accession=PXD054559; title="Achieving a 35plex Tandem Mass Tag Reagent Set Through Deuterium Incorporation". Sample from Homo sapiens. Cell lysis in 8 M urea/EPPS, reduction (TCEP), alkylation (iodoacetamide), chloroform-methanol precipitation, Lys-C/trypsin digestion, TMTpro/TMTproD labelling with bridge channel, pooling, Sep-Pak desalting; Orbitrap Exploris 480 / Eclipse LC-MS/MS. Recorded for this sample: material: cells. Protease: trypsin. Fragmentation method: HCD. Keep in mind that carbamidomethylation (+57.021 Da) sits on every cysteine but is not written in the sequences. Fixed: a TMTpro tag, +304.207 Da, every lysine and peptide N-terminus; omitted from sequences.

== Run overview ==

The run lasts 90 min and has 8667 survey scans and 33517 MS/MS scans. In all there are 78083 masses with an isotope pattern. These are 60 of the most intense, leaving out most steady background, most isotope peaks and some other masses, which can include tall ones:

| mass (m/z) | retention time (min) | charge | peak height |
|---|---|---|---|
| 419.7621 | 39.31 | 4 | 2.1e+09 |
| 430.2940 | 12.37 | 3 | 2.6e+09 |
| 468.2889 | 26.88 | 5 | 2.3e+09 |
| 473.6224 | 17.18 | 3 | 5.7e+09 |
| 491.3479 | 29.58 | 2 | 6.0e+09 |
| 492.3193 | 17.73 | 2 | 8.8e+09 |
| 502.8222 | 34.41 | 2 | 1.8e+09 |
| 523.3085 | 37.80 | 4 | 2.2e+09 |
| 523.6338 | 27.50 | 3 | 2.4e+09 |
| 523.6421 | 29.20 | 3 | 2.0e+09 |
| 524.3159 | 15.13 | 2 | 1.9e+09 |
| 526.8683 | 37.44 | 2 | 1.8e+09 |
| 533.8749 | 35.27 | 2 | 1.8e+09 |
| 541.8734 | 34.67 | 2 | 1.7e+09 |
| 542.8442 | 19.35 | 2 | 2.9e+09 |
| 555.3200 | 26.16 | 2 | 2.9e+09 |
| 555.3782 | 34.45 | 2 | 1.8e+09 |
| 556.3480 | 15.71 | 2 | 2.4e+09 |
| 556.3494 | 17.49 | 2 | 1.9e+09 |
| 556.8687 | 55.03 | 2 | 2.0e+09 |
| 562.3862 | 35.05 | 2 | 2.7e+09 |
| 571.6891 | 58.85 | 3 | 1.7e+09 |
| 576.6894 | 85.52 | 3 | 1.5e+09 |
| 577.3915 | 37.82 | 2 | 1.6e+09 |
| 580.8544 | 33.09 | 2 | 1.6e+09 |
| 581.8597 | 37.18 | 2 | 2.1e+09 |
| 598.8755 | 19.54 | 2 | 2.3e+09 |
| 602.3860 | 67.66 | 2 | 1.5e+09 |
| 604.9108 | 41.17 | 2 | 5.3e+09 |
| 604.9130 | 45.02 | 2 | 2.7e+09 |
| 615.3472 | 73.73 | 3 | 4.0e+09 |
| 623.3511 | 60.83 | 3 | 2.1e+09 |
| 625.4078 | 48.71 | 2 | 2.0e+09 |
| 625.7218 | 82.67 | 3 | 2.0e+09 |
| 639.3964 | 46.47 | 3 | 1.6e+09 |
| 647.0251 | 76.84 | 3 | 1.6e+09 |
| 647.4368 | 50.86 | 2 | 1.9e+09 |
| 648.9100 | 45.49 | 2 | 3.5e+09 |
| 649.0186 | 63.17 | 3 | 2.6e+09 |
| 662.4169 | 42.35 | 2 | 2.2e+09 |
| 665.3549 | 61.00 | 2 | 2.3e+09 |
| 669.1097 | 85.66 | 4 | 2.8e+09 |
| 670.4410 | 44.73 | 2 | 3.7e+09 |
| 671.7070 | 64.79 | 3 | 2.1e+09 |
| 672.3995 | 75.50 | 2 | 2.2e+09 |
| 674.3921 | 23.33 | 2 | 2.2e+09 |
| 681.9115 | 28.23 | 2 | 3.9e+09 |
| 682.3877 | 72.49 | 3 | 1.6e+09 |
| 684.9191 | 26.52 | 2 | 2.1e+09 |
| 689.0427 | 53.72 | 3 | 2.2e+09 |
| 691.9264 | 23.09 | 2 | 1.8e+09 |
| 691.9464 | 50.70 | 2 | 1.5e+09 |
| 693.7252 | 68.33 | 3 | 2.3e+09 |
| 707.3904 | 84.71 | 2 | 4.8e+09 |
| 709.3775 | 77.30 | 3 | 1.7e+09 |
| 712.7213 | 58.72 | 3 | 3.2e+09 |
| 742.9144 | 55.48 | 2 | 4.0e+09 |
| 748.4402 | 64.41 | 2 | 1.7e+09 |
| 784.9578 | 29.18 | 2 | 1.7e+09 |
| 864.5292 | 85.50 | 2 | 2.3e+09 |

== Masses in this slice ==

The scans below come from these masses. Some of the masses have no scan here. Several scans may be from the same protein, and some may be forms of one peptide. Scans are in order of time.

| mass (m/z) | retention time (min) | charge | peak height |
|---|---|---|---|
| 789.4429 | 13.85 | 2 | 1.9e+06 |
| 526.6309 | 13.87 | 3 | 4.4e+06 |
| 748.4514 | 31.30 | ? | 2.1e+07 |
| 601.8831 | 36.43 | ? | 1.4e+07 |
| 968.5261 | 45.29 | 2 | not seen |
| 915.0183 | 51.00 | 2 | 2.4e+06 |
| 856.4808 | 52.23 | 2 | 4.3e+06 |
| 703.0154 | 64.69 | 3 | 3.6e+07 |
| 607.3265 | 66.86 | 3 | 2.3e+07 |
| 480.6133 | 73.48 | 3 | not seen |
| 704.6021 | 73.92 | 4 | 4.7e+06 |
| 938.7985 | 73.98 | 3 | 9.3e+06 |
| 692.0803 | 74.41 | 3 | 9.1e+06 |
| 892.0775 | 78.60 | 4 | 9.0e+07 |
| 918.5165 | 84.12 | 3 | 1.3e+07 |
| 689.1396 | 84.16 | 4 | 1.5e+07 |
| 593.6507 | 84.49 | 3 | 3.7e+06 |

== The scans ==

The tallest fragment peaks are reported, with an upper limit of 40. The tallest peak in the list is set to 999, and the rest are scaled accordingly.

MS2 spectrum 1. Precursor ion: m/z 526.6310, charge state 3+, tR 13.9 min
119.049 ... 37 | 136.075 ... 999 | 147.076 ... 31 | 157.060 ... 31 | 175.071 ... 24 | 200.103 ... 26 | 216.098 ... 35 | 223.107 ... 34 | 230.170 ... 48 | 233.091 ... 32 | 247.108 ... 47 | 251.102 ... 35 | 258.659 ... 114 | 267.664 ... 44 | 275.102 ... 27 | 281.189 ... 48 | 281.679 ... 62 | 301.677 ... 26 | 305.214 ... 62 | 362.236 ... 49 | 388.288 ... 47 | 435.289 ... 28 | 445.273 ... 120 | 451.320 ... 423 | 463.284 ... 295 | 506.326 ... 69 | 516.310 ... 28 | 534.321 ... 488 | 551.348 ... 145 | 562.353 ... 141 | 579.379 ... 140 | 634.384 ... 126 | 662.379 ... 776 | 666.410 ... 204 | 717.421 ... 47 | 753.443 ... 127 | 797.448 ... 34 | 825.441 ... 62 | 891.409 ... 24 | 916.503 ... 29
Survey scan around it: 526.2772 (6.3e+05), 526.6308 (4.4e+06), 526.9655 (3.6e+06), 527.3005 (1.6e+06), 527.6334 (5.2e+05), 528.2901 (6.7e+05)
Peptide: GTAQYSSQK, 99%
From: Plakophilin-2 (PKP2, Q99959)
Fragment ions: 451.320 y1 | 579.379 y2 | 666.410 y3 | 753.443 y4 | 916.503 y5 | 362.236 b1 | 463.284 b2 | 534.321 b3 | 662.379 b4 | 825.441 b5 | 562.353 y2-NH3 | 281.679 y2-NH3++ | 445.273 b2-H2O | 516.310 b3-H2O | 435.289 a2 | 506.326 a3 | 634.384 a4 | 797.448 a5 | 147.076 internal SS-CO | 157.060 internal SS-H2O | 175.071 internal SS | 200.103 internal AQ | 216.098 internal SQ | 223.107 internal YS-CO | 233.091 internal YS-H2O | 251.102 internal YS | 136.075 imm. Y | 305.214 intact tag

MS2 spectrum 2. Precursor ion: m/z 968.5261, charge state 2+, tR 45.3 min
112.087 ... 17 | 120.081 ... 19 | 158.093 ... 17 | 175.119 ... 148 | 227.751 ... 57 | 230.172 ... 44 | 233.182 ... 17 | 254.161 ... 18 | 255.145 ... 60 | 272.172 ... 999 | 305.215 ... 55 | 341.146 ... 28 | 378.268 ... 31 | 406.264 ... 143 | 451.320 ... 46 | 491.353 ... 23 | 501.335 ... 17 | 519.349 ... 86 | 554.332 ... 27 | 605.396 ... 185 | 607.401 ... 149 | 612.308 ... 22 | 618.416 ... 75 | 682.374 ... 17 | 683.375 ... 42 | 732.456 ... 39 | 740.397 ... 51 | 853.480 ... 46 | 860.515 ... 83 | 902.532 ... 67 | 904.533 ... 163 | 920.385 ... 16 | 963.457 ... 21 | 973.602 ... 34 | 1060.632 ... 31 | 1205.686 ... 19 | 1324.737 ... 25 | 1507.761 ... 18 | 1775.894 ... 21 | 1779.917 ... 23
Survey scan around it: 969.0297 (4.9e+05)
Peptide: TIVNQISYTPQDPR, 99%
From: Glutamine-dependent NAD(+) synthetase (NADSYN1, Q6IA69)
Fragment ions: 175.119 y1 | 272.172 y2 | 612.308 y5 | 963.457 y8 | 406.264 b1 | 519.349 b2 | 618.416 b3 | 732.456 b4 | 860.515 b5 | 973.602 b6 | 1060.632 b7 | 1324.737 b9 | 158.093 y1-NH3 | 254.161 y2-H2O | 255.145 y2-NH3 | 501.335 b2-H2O | 1205.686 b8-H2O | 378.268 a1 | 491.353 a2 | 341.146 internal PQD | 112.087 imm. R-NH3 | 305.215 intact tag

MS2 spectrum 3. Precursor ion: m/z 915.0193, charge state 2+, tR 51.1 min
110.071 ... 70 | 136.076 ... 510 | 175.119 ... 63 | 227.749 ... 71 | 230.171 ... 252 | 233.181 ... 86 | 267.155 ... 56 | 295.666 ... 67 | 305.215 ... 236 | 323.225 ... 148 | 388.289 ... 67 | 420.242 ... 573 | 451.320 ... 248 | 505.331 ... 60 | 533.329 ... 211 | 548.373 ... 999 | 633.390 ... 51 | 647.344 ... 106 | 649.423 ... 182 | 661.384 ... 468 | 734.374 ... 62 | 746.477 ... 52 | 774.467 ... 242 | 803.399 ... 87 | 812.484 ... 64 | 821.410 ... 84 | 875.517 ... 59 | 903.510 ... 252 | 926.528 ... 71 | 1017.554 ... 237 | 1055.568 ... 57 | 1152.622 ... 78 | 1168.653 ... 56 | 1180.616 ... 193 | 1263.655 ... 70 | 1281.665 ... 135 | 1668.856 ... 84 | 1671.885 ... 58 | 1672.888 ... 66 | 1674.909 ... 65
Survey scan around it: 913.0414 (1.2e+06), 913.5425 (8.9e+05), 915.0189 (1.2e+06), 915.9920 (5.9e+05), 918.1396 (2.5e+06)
Peptide: DIQLENYTPK, 99%
From: UL16-binding protein 2 (ULBP2, Q9BZM5) (or a close relative)
Fragment ions: 451.320 y1 | 548.373 y2 | 649.423 y3 | 812.484 y4 | 926.528 y5 | 1055.568 y6 | 1168.653 y7 | 420.242 b1 | 533.329 b2 | 661.384 b3 | 774.467 b4 | 903.510 b5 | 1017.554 b6 | 1180.616 b7 | 1281.665 b8 | 1263.655 b8-H2O | 505.331 a2 | 633.390 a3 | 746.477 a4 | 875.517 a5 | 1152.622 a7 | 136.076 imm. Y | 305.215 intact tag

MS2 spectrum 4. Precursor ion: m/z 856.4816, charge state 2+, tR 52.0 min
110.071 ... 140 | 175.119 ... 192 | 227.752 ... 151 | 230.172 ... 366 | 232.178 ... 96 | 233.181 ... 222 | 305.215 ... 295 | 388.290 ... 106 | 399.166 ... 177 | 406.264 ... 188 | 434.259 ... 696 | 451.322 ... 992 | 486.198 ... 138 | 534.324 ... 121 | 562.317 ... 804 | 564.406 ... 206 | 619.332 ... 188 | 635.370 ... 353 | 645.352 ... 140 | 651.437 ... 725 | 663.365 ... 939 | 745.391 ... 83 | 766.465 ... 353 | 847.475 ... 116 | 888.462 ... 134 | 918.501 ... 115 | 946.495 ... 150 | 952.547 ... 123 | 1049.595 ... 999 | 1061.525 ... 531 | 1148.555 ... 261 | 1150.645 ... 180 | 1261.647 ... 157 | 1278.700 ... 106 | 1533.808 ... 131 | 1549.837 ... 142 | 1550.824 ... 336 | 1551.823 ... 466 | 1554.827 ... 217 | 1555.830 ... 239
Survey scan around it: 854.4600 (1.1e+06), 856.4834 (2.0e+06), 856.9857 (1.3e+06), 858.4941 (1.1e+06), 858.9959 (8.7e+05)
Peptide: EQTPWDSIK, 99%
From: Endoplasmic reticulum metallopeptidase 1 (ERMP1, Q7Z2K6)
Fragment ions: 451.322 y1 | 564.406 y2 | 651.437 y3 | 766.465 y4 | 952.547 y5 | 1049.595 y6 | 1150.645 y7 | 1278.700 y8 | 434.259 b1 | 562.317 b2 | 663.365 b3 | 946.495 b5 | 1061.525 b6 | 1148.555 b7 | 1261.647 b8 | 645.352 b3-H2O | 406.264 a1 | 534.324 a2 | 635.370 a3 | 918.501 a5 | 847.475 prec-H2O++ | 399.166 internal PWD | 486.198 internal PWDS | 305.215 intact tag

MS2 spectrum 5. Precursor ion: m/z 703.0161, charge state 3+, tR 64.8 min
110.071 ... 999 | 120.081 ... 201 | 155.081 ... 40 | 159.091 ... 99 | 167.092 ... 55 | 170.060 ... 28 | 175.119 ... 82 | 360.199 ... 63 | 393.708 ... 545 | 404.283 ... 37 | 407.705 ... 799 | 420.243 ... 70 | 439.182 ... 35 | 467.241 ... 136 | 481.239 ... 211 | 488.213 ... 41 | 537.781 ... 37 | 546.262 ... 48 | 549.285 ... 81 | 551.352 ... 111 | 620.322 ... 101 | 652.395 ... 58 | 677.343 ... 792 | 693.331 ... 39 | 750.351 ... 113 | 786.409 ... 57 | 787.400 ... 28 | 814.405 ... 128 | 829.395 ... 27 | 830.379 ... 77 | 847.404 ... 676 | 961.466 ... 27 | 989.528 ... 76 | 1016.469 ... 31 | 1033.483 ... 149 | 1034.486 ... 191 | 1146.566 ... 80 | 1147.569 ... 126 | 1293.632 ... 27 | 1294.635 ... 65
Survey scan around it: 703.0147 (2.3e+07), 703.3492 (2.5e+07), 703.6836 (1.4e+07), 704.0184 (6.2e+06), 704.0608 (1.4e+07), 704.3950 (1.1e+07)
Peptide: DEAGHFLWPGFGENAR, 99%
From: Phosphoenolpyruvate carboxykinase [GTP], mitochondrial (PCK2, Q16822)
Fragment ions: 175.119 y1 | 360.199 y3 | 546.262 y5 | 693.331 y6 | 750.351 y7 | 847.404 y8 | 1033.483 y9 | 1146.566 y10 | 1293.632 y11 | 420.243 b1 | 549.285 b2 | 620.322 b3 | 677.343 b4 | 814.405 b5 | 407.705 b5++ | 961.466 b6 | 481.239 b6++ | 537.781 b7++ | 829.395 y8-H2O | 830.379 y8-NH3 | 1016.469 y9-NH3 | 786.409 a5 | 155.081 internal PG | 488.213 internal PGFGE | 110.071 imm. H | 120.081 imm. F | 159.091 imm. W | 1034.486 y9 isotope

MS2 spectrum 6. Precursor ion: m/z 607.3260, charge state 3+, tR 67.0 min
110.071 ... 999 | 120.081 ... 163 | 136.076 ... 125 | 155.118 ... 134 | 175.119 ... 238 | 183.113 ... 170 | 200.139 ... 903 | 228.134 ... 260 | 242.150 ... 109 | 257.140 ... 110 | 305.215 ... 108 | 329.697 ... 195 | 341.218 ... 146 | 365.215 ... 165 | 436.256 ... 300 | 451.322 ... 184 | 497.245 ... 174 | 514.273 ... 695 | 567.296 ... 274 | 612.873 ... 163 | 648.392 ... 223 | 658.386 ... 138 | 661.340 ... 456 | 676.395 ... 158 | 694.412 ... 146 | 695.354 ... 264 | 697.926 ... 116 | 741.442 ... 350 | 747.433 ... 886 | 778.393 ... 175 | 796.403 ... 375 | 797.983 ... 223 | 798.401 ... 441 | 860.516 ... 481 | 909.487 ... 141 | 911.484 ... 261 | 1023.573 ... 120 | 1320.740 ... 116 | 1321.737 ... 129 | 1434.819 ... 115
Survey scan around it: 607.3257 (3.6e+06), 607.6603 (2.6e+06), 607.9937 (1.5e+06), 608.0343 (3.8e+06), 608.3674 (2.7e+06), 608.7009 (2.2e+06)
Peptide: MMQTILHFPQNR, 99%
From: Nucleolar pre-ribosomal-associated protein 1 (URB1, O60287)
Fragment ions: 175.119 y1 | 514.273 y4 | 661.340 y5 | 798.401 y6 | 911.484 y7 | 436.256 b1 | 567.296 b2 | 695.354 b3 | 796.403 b4 | 909.487 b5 | 497.245 y4-NH3 | 778.393 b4-H2O | 110.071 imm. H | 120.081 imm. F | 305.215 intact tag

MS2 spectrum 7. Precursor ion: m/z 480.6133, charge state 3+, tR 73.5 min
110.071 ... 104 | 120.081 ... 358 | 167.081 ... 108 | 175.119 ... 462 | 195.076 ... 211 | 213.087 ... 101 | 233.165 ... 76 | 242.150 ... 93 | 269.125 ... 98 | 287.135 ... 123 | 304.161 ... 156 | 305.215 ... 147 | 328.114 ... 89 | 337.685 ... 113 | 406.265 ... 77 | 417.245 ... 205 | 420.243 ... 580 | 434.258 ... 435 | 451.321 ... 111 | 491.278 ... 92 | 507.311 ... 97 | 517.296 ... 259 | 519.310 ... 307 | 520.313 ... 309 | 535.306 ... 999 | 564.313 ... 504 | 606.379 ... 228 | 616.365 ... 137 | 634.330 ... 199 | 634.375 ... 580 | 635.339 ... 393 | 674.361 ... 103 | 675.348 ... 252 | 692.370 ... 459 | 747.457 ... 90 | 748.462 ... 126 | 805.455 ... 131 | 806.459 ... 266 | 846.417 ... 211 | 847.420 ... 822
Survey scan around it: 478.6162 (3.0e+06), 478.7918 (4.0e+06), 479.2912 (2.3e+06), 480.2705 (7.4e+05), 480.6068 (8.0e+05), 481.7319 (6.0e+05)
Peptide: ETVIQFLER at M+1, 99%
From: Nucleolar pre-ribosomal-associated protein 1 (URB1, O60287)
Fragment ions: 175.119 y1 | 304.161 y2 | 417.245 y3 | 564.313 y4 | 692.370 y5 | 805.455 y6 | 434.258 b1 | 535.306 b2 | 634.375 b3 | 747.457 b4 | 287.135 y2-NH3 | 674.361 y5-H2O | 675.348 y5-NH3 | 337.685 y5-H2O++ | 517.296 b2-H2O | 616.365 b3-H2O | 406.265 a1 | 507.311 a2 | 606.379 a3 | 242.150 internal IQ | 120.081 imm. F | 305.215 intact tag | 748.462 b4 isotope | 806.459 y6 isotope

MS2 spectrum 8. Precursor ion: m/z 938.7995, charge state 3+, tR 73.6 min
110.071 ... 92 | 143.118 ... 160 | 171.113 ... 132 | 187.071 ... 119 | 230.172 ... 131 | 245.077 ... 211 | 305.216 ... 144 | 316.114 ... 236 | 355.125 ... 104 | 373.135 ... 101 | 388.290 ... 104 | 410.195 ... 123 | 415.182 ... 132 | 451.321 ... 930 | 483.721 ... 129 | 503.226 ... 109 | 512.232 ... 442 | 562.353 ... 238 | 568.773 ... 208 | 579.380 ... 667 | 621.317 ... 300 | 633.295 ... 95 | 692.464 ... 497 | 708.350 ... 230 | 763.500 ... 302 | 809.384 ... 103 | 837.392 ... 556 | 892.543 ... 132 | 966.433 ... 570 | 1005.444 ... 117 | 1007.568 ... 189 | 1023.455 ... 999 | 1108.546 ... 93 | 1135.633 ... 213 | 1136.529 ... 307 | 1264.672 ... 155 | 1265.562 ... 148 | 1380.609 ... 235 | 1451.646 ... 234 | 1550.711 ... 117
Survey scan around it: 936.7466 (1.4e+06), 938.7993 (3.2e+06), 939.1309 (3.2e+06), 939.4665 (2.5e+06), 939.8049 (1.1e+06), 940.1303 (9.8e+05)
Peptide: SNDSEEGLEDAVEGADEALQK, 99%
From: T-complex protein 11-like protein 1 (TCP11L1, Q9NUJ3)
Fragment ions: 451.321 y1 | 579.380 y2 | 692.464 y3 | 763.500 y4 | 892.543 y5 | 1007.568 y6 | 1135.633 y8 | 1264.672 y9 | 621.317 b3 | 708.350 b4 | 837.392 b5 | 966.433 b6 | 1023.455 b7 | 1380.609 b10 | 1451.646 b11 | 1550.711 b12 | 562.353 y2-NH3 | 1005.444 b7-H2O | 143.118 internal GL-CO | 171.113 internal GL | 187.071 internal EG | 245.077 internal ED | 316.114 internal EEG | 373.135 internal EGAD | 415.182 internal GLED | 305.216 intact tag

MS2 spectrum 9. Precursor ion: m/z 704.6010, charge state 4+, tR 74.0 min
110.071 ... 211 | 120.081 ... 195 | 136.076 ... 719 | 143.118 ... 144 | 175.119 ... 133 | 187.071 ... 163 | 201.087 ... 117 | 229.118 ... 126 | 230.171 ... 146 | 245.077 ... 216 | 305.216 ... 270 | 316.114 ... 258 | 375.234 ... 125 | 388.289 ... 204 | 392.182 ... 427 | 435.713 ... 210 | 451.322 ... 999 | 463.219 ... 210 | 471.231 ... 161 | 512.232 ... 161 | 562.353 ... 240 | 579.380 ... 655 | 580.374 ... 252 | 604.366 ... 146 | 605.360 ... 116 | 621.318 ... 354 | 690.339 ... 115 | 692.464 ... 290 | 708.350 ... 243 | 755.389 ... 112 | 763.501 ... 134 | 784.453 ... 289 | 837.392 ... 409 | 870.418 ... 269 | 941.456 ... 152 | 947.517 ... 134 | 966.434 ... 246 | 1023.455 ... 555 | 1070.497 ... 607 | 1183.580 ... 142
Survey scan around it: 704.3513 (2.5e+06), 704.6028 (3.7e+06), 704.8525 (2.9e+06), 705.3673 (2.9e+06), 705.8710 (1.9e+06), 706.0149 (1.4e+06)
Peptide: SNDSEEGLEDAVEGADEALQK at M+1, 90%
From: T-complex protein 11-like protein 1 (TCP11L1, Q9NUJ3)
Fragment ions: 451.322 y1 | 579.380 y2 | 692.464 y3 | 763.501 y4 | 621.318 b3 | 708.350 b4 | 837.392 b5 | 966.434 b6 | 1023.455 b7 | 562.353 y2-NH3 | 690.339 b4-H2O | 316.114 internal EEG | 305.216 intact tag

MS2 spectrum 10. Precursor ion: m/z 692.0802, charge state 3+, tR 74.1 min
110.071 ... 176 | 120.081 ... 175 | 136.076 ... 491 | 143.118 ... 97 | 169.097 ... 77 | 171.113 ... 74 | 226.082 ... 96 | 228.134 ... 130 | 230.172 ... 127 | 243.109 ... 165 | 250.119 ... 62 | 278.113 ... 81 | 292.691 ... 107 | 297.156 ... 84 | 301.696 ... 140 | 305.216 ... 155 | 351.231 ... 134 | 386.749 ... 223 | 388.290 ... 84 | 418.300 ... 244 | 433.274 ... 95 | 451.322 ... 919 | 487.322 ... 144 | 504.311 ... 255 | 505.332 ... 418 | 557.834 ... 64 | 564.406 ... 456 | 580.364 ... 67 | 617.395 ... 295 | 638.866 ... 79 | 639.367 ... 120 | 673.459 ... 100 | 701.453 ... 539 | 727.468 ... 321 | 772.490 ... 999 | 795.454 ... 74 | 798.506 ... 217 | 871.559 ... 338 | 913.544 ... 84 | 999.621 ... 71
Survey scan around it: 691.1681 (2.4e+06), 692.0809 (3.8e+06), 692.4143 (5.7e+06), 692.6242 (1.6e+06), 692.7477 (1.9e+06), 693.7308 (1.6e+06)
Peptide: LSPVAVQNYAYLK, 99%
From: T-complex protein 11-like protein 1 (TCP11L1, Q9NUJ3)
Fragment ions: 451.322 y1 | 564.406 y2 | 727.468 y3 | 798.506 y4 | 418.300 b1 | 505.332 b2 | 701.453 b4 | 772.490 b5 | 871.559 b6 | 999.621 b7 | 487.322 b2-H2O | 673.459 a4 | 143.118 internal VA-CO | 171.113 internal VA | 228.134 internal VQ | 243.109 internal QN | 250.119 internal NY-CO | 278.113 internal NY | 136.076 imm. Y | 305.216 intact tag

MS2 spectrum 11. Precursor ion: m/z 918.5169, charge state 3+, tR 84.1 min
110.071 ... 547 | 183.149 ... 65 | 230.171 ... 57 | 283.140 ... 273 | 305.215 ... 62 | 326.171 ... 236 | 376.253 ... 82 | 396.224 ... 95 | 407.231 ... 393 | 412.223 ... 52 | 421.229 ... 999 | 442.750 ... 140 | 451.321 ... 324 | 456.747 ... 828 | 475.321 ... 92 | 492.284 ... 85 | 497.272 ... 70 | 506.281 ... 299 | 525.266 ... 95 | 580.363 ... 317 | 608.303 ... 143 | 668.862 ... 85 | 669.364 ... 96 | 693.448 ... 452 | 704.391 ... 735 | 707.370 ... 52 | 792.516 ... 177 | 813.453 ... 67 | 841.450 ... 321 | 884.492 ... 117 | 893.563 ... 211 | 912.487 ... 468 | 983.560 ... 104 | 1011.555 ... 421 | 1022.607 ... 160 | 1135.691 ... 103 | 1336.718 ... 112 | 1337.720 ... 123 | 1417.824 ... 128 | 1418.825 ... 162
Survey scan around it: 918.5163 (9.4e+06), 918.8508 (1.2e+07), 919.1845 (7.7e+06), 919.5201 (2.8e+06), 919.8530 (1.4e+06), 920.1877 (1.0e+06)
Peptide: AVGGDHAVPLDPGQLETVLEK, 99%
From: Sorting nexin-11 (SNX11, Q9Y5W9)
Fragment ions: 451.321 y1 | 580.363 y2 | 693.448 y3 | 792.516 y4 | 893.563 y5 | 1022.607 y6 | 1135.691 y7 | 1417.824 y10 | 376.253 b1 | 475.321 b2 | 704.391 b5 | 841.450 b6 | 421.229 b6++ | 912.487 b7 | 456.747 b7++ | 1011.555 b8 | 506.281 b8++ | 1336.718 b11 | 668.862 b11++ | 412.223 b6-H2O++ | 497.272 b8-H2O++ | 813.453 a6 | 884.492 a7 | 983.560 a8 | 283.140 internal PGQ | 326.171 internal PLD | 396.224 internal PGQL | 525.266 internal PGQLE | 608.303 internal PLDPGQ | 110.071 imm. H | 305.215 intact tag | 669.364 b11++ isotope | 1337.720 b11 isotope | 1418.825 y10 isotope

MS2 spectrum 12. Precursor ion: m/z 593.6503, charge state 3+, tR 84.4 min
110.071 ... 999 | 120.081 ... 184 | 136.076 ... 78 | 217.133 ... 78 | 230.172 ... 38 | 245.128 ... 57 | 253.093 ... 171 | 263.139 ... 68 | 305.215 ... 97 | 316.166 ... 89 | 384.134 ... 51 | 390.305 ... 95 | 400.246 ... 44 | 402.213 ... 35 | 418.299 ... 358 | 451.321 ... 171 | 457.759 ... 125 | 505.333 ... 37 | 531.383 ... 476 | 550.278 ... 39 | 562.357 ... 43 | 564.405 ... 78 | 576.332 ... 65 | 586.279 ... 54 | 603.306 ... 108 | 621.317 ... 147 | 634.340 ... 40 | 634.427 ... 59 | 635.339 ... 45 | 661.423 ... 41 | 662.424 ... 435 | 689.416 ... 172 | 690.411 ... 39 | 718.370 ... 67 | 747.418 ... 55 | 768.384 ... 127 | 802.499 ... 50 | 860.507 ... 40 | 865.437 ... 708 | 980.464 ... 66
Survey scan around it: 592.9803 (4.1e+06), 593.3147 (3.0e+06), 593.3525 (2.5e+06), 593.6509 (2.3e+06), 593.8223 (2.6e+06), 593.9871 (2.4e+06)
Peptide: IIMHDPFAMRPF, 99%
From: Phosphoenolpyruvate carboxykinase [GTP], mitochondrial (PCK2, Q16822) (or a close relative)
Fragment ions: 263.139 y2 | 550.278 y4 | 621.317 y5 | 768.384 y6 | 865.437 y7 | 980.464 y8 | 418.299 b1 | 531.383 b2 | 662.424 b3 | 400.246 b4++ | 457.759 b5++ | 245.128 y2-H2O | 402.213 y3-NH3 | 390.305 a1 | 634.427 a3 | 253.093 internal HD | 316.166 internal PFA | 384.134 internal MHD | 603.306 internal PFAMR | 110.071 imm. H | 120.081 imm. F | 305.215 intact tag

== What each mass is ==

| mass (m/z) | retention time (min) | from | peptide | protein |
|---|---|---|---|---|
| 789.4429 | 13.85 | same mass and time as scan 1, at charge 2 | GTAQYSSQK | PKP2 |
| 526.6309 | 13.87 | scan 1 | GTAQYSSQK | PKP2 |
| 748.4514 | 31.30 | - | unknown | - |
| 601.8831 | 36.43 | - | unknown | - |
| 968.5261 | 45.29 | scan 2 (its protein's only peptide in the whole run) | TIVNQISYTPQDPR | NADSYN1 (rests on one peptide) |
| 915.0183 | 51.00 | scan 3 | DIQLENYTPK | ULBP2 (or a close relative) |
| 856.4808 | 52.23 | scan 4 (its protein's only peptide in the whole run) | EQTPWDSIK | ERMP1 (rests on one peptide) |
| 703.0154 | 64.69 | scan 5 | DEAGHFLWPGFGENAR | PCK2 |
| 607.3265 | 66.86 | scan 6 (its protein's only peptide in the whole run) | MMQTILHFPQNR | URB1 (rests on one peptide) |
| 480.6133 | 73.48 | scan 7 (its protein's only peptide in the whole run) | ETVIQFLER at M+1 | URB1 (rests on one peptide) |
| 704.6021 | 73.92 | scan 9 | SNDSEEGLEDAVEGADEALQK at M+1 | TCP11L1 |
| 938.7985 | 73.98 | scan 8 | SNDSEEGLEDAVEGADEALQK | TCP11L1 |
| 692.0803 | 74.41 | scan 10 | LSPVAVQNYAYLK | TCP11L1 |
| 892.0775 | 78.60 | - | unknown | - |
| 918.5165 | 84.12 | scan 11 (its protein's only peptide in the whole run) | AVGGDHAVPLDPGQLETVLEK | SNX11 (rests on one peptide) |
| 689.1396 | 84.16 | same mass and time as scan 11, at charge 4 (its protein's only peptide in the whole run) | AVGGDHAVPLDPGQLETVLEK | SNX11 (rests on one peptide) |
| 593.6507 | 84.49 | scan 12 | IIMHDPFAMRPF | PCK2 (or a close relative) |

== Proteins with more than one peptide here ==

- Scans 5 and 12: 2 peptides of Phosphoenolpyruvate carboxykinase [GTP], mitochondrial (PCK2, Q16822). These scans cover residues 492-503 and 538-553 of its 640 residues. 1 of the peptides could also come from a close relative.
- Scans 6 and 7: 2 peptides of Nucleolar pre-ribosomal-associated protein 1 (URB1, O60287). These scans cover residues 694-702 and 1602-1613 of its 2271 residues.
- Scans 8, 9 and 10: 2 peptides of T-complex protein 11-like protein 1 (TCP11L1, Q9NUJ3). These scans cover residues 18-38 and 299-311 of its 509 residues.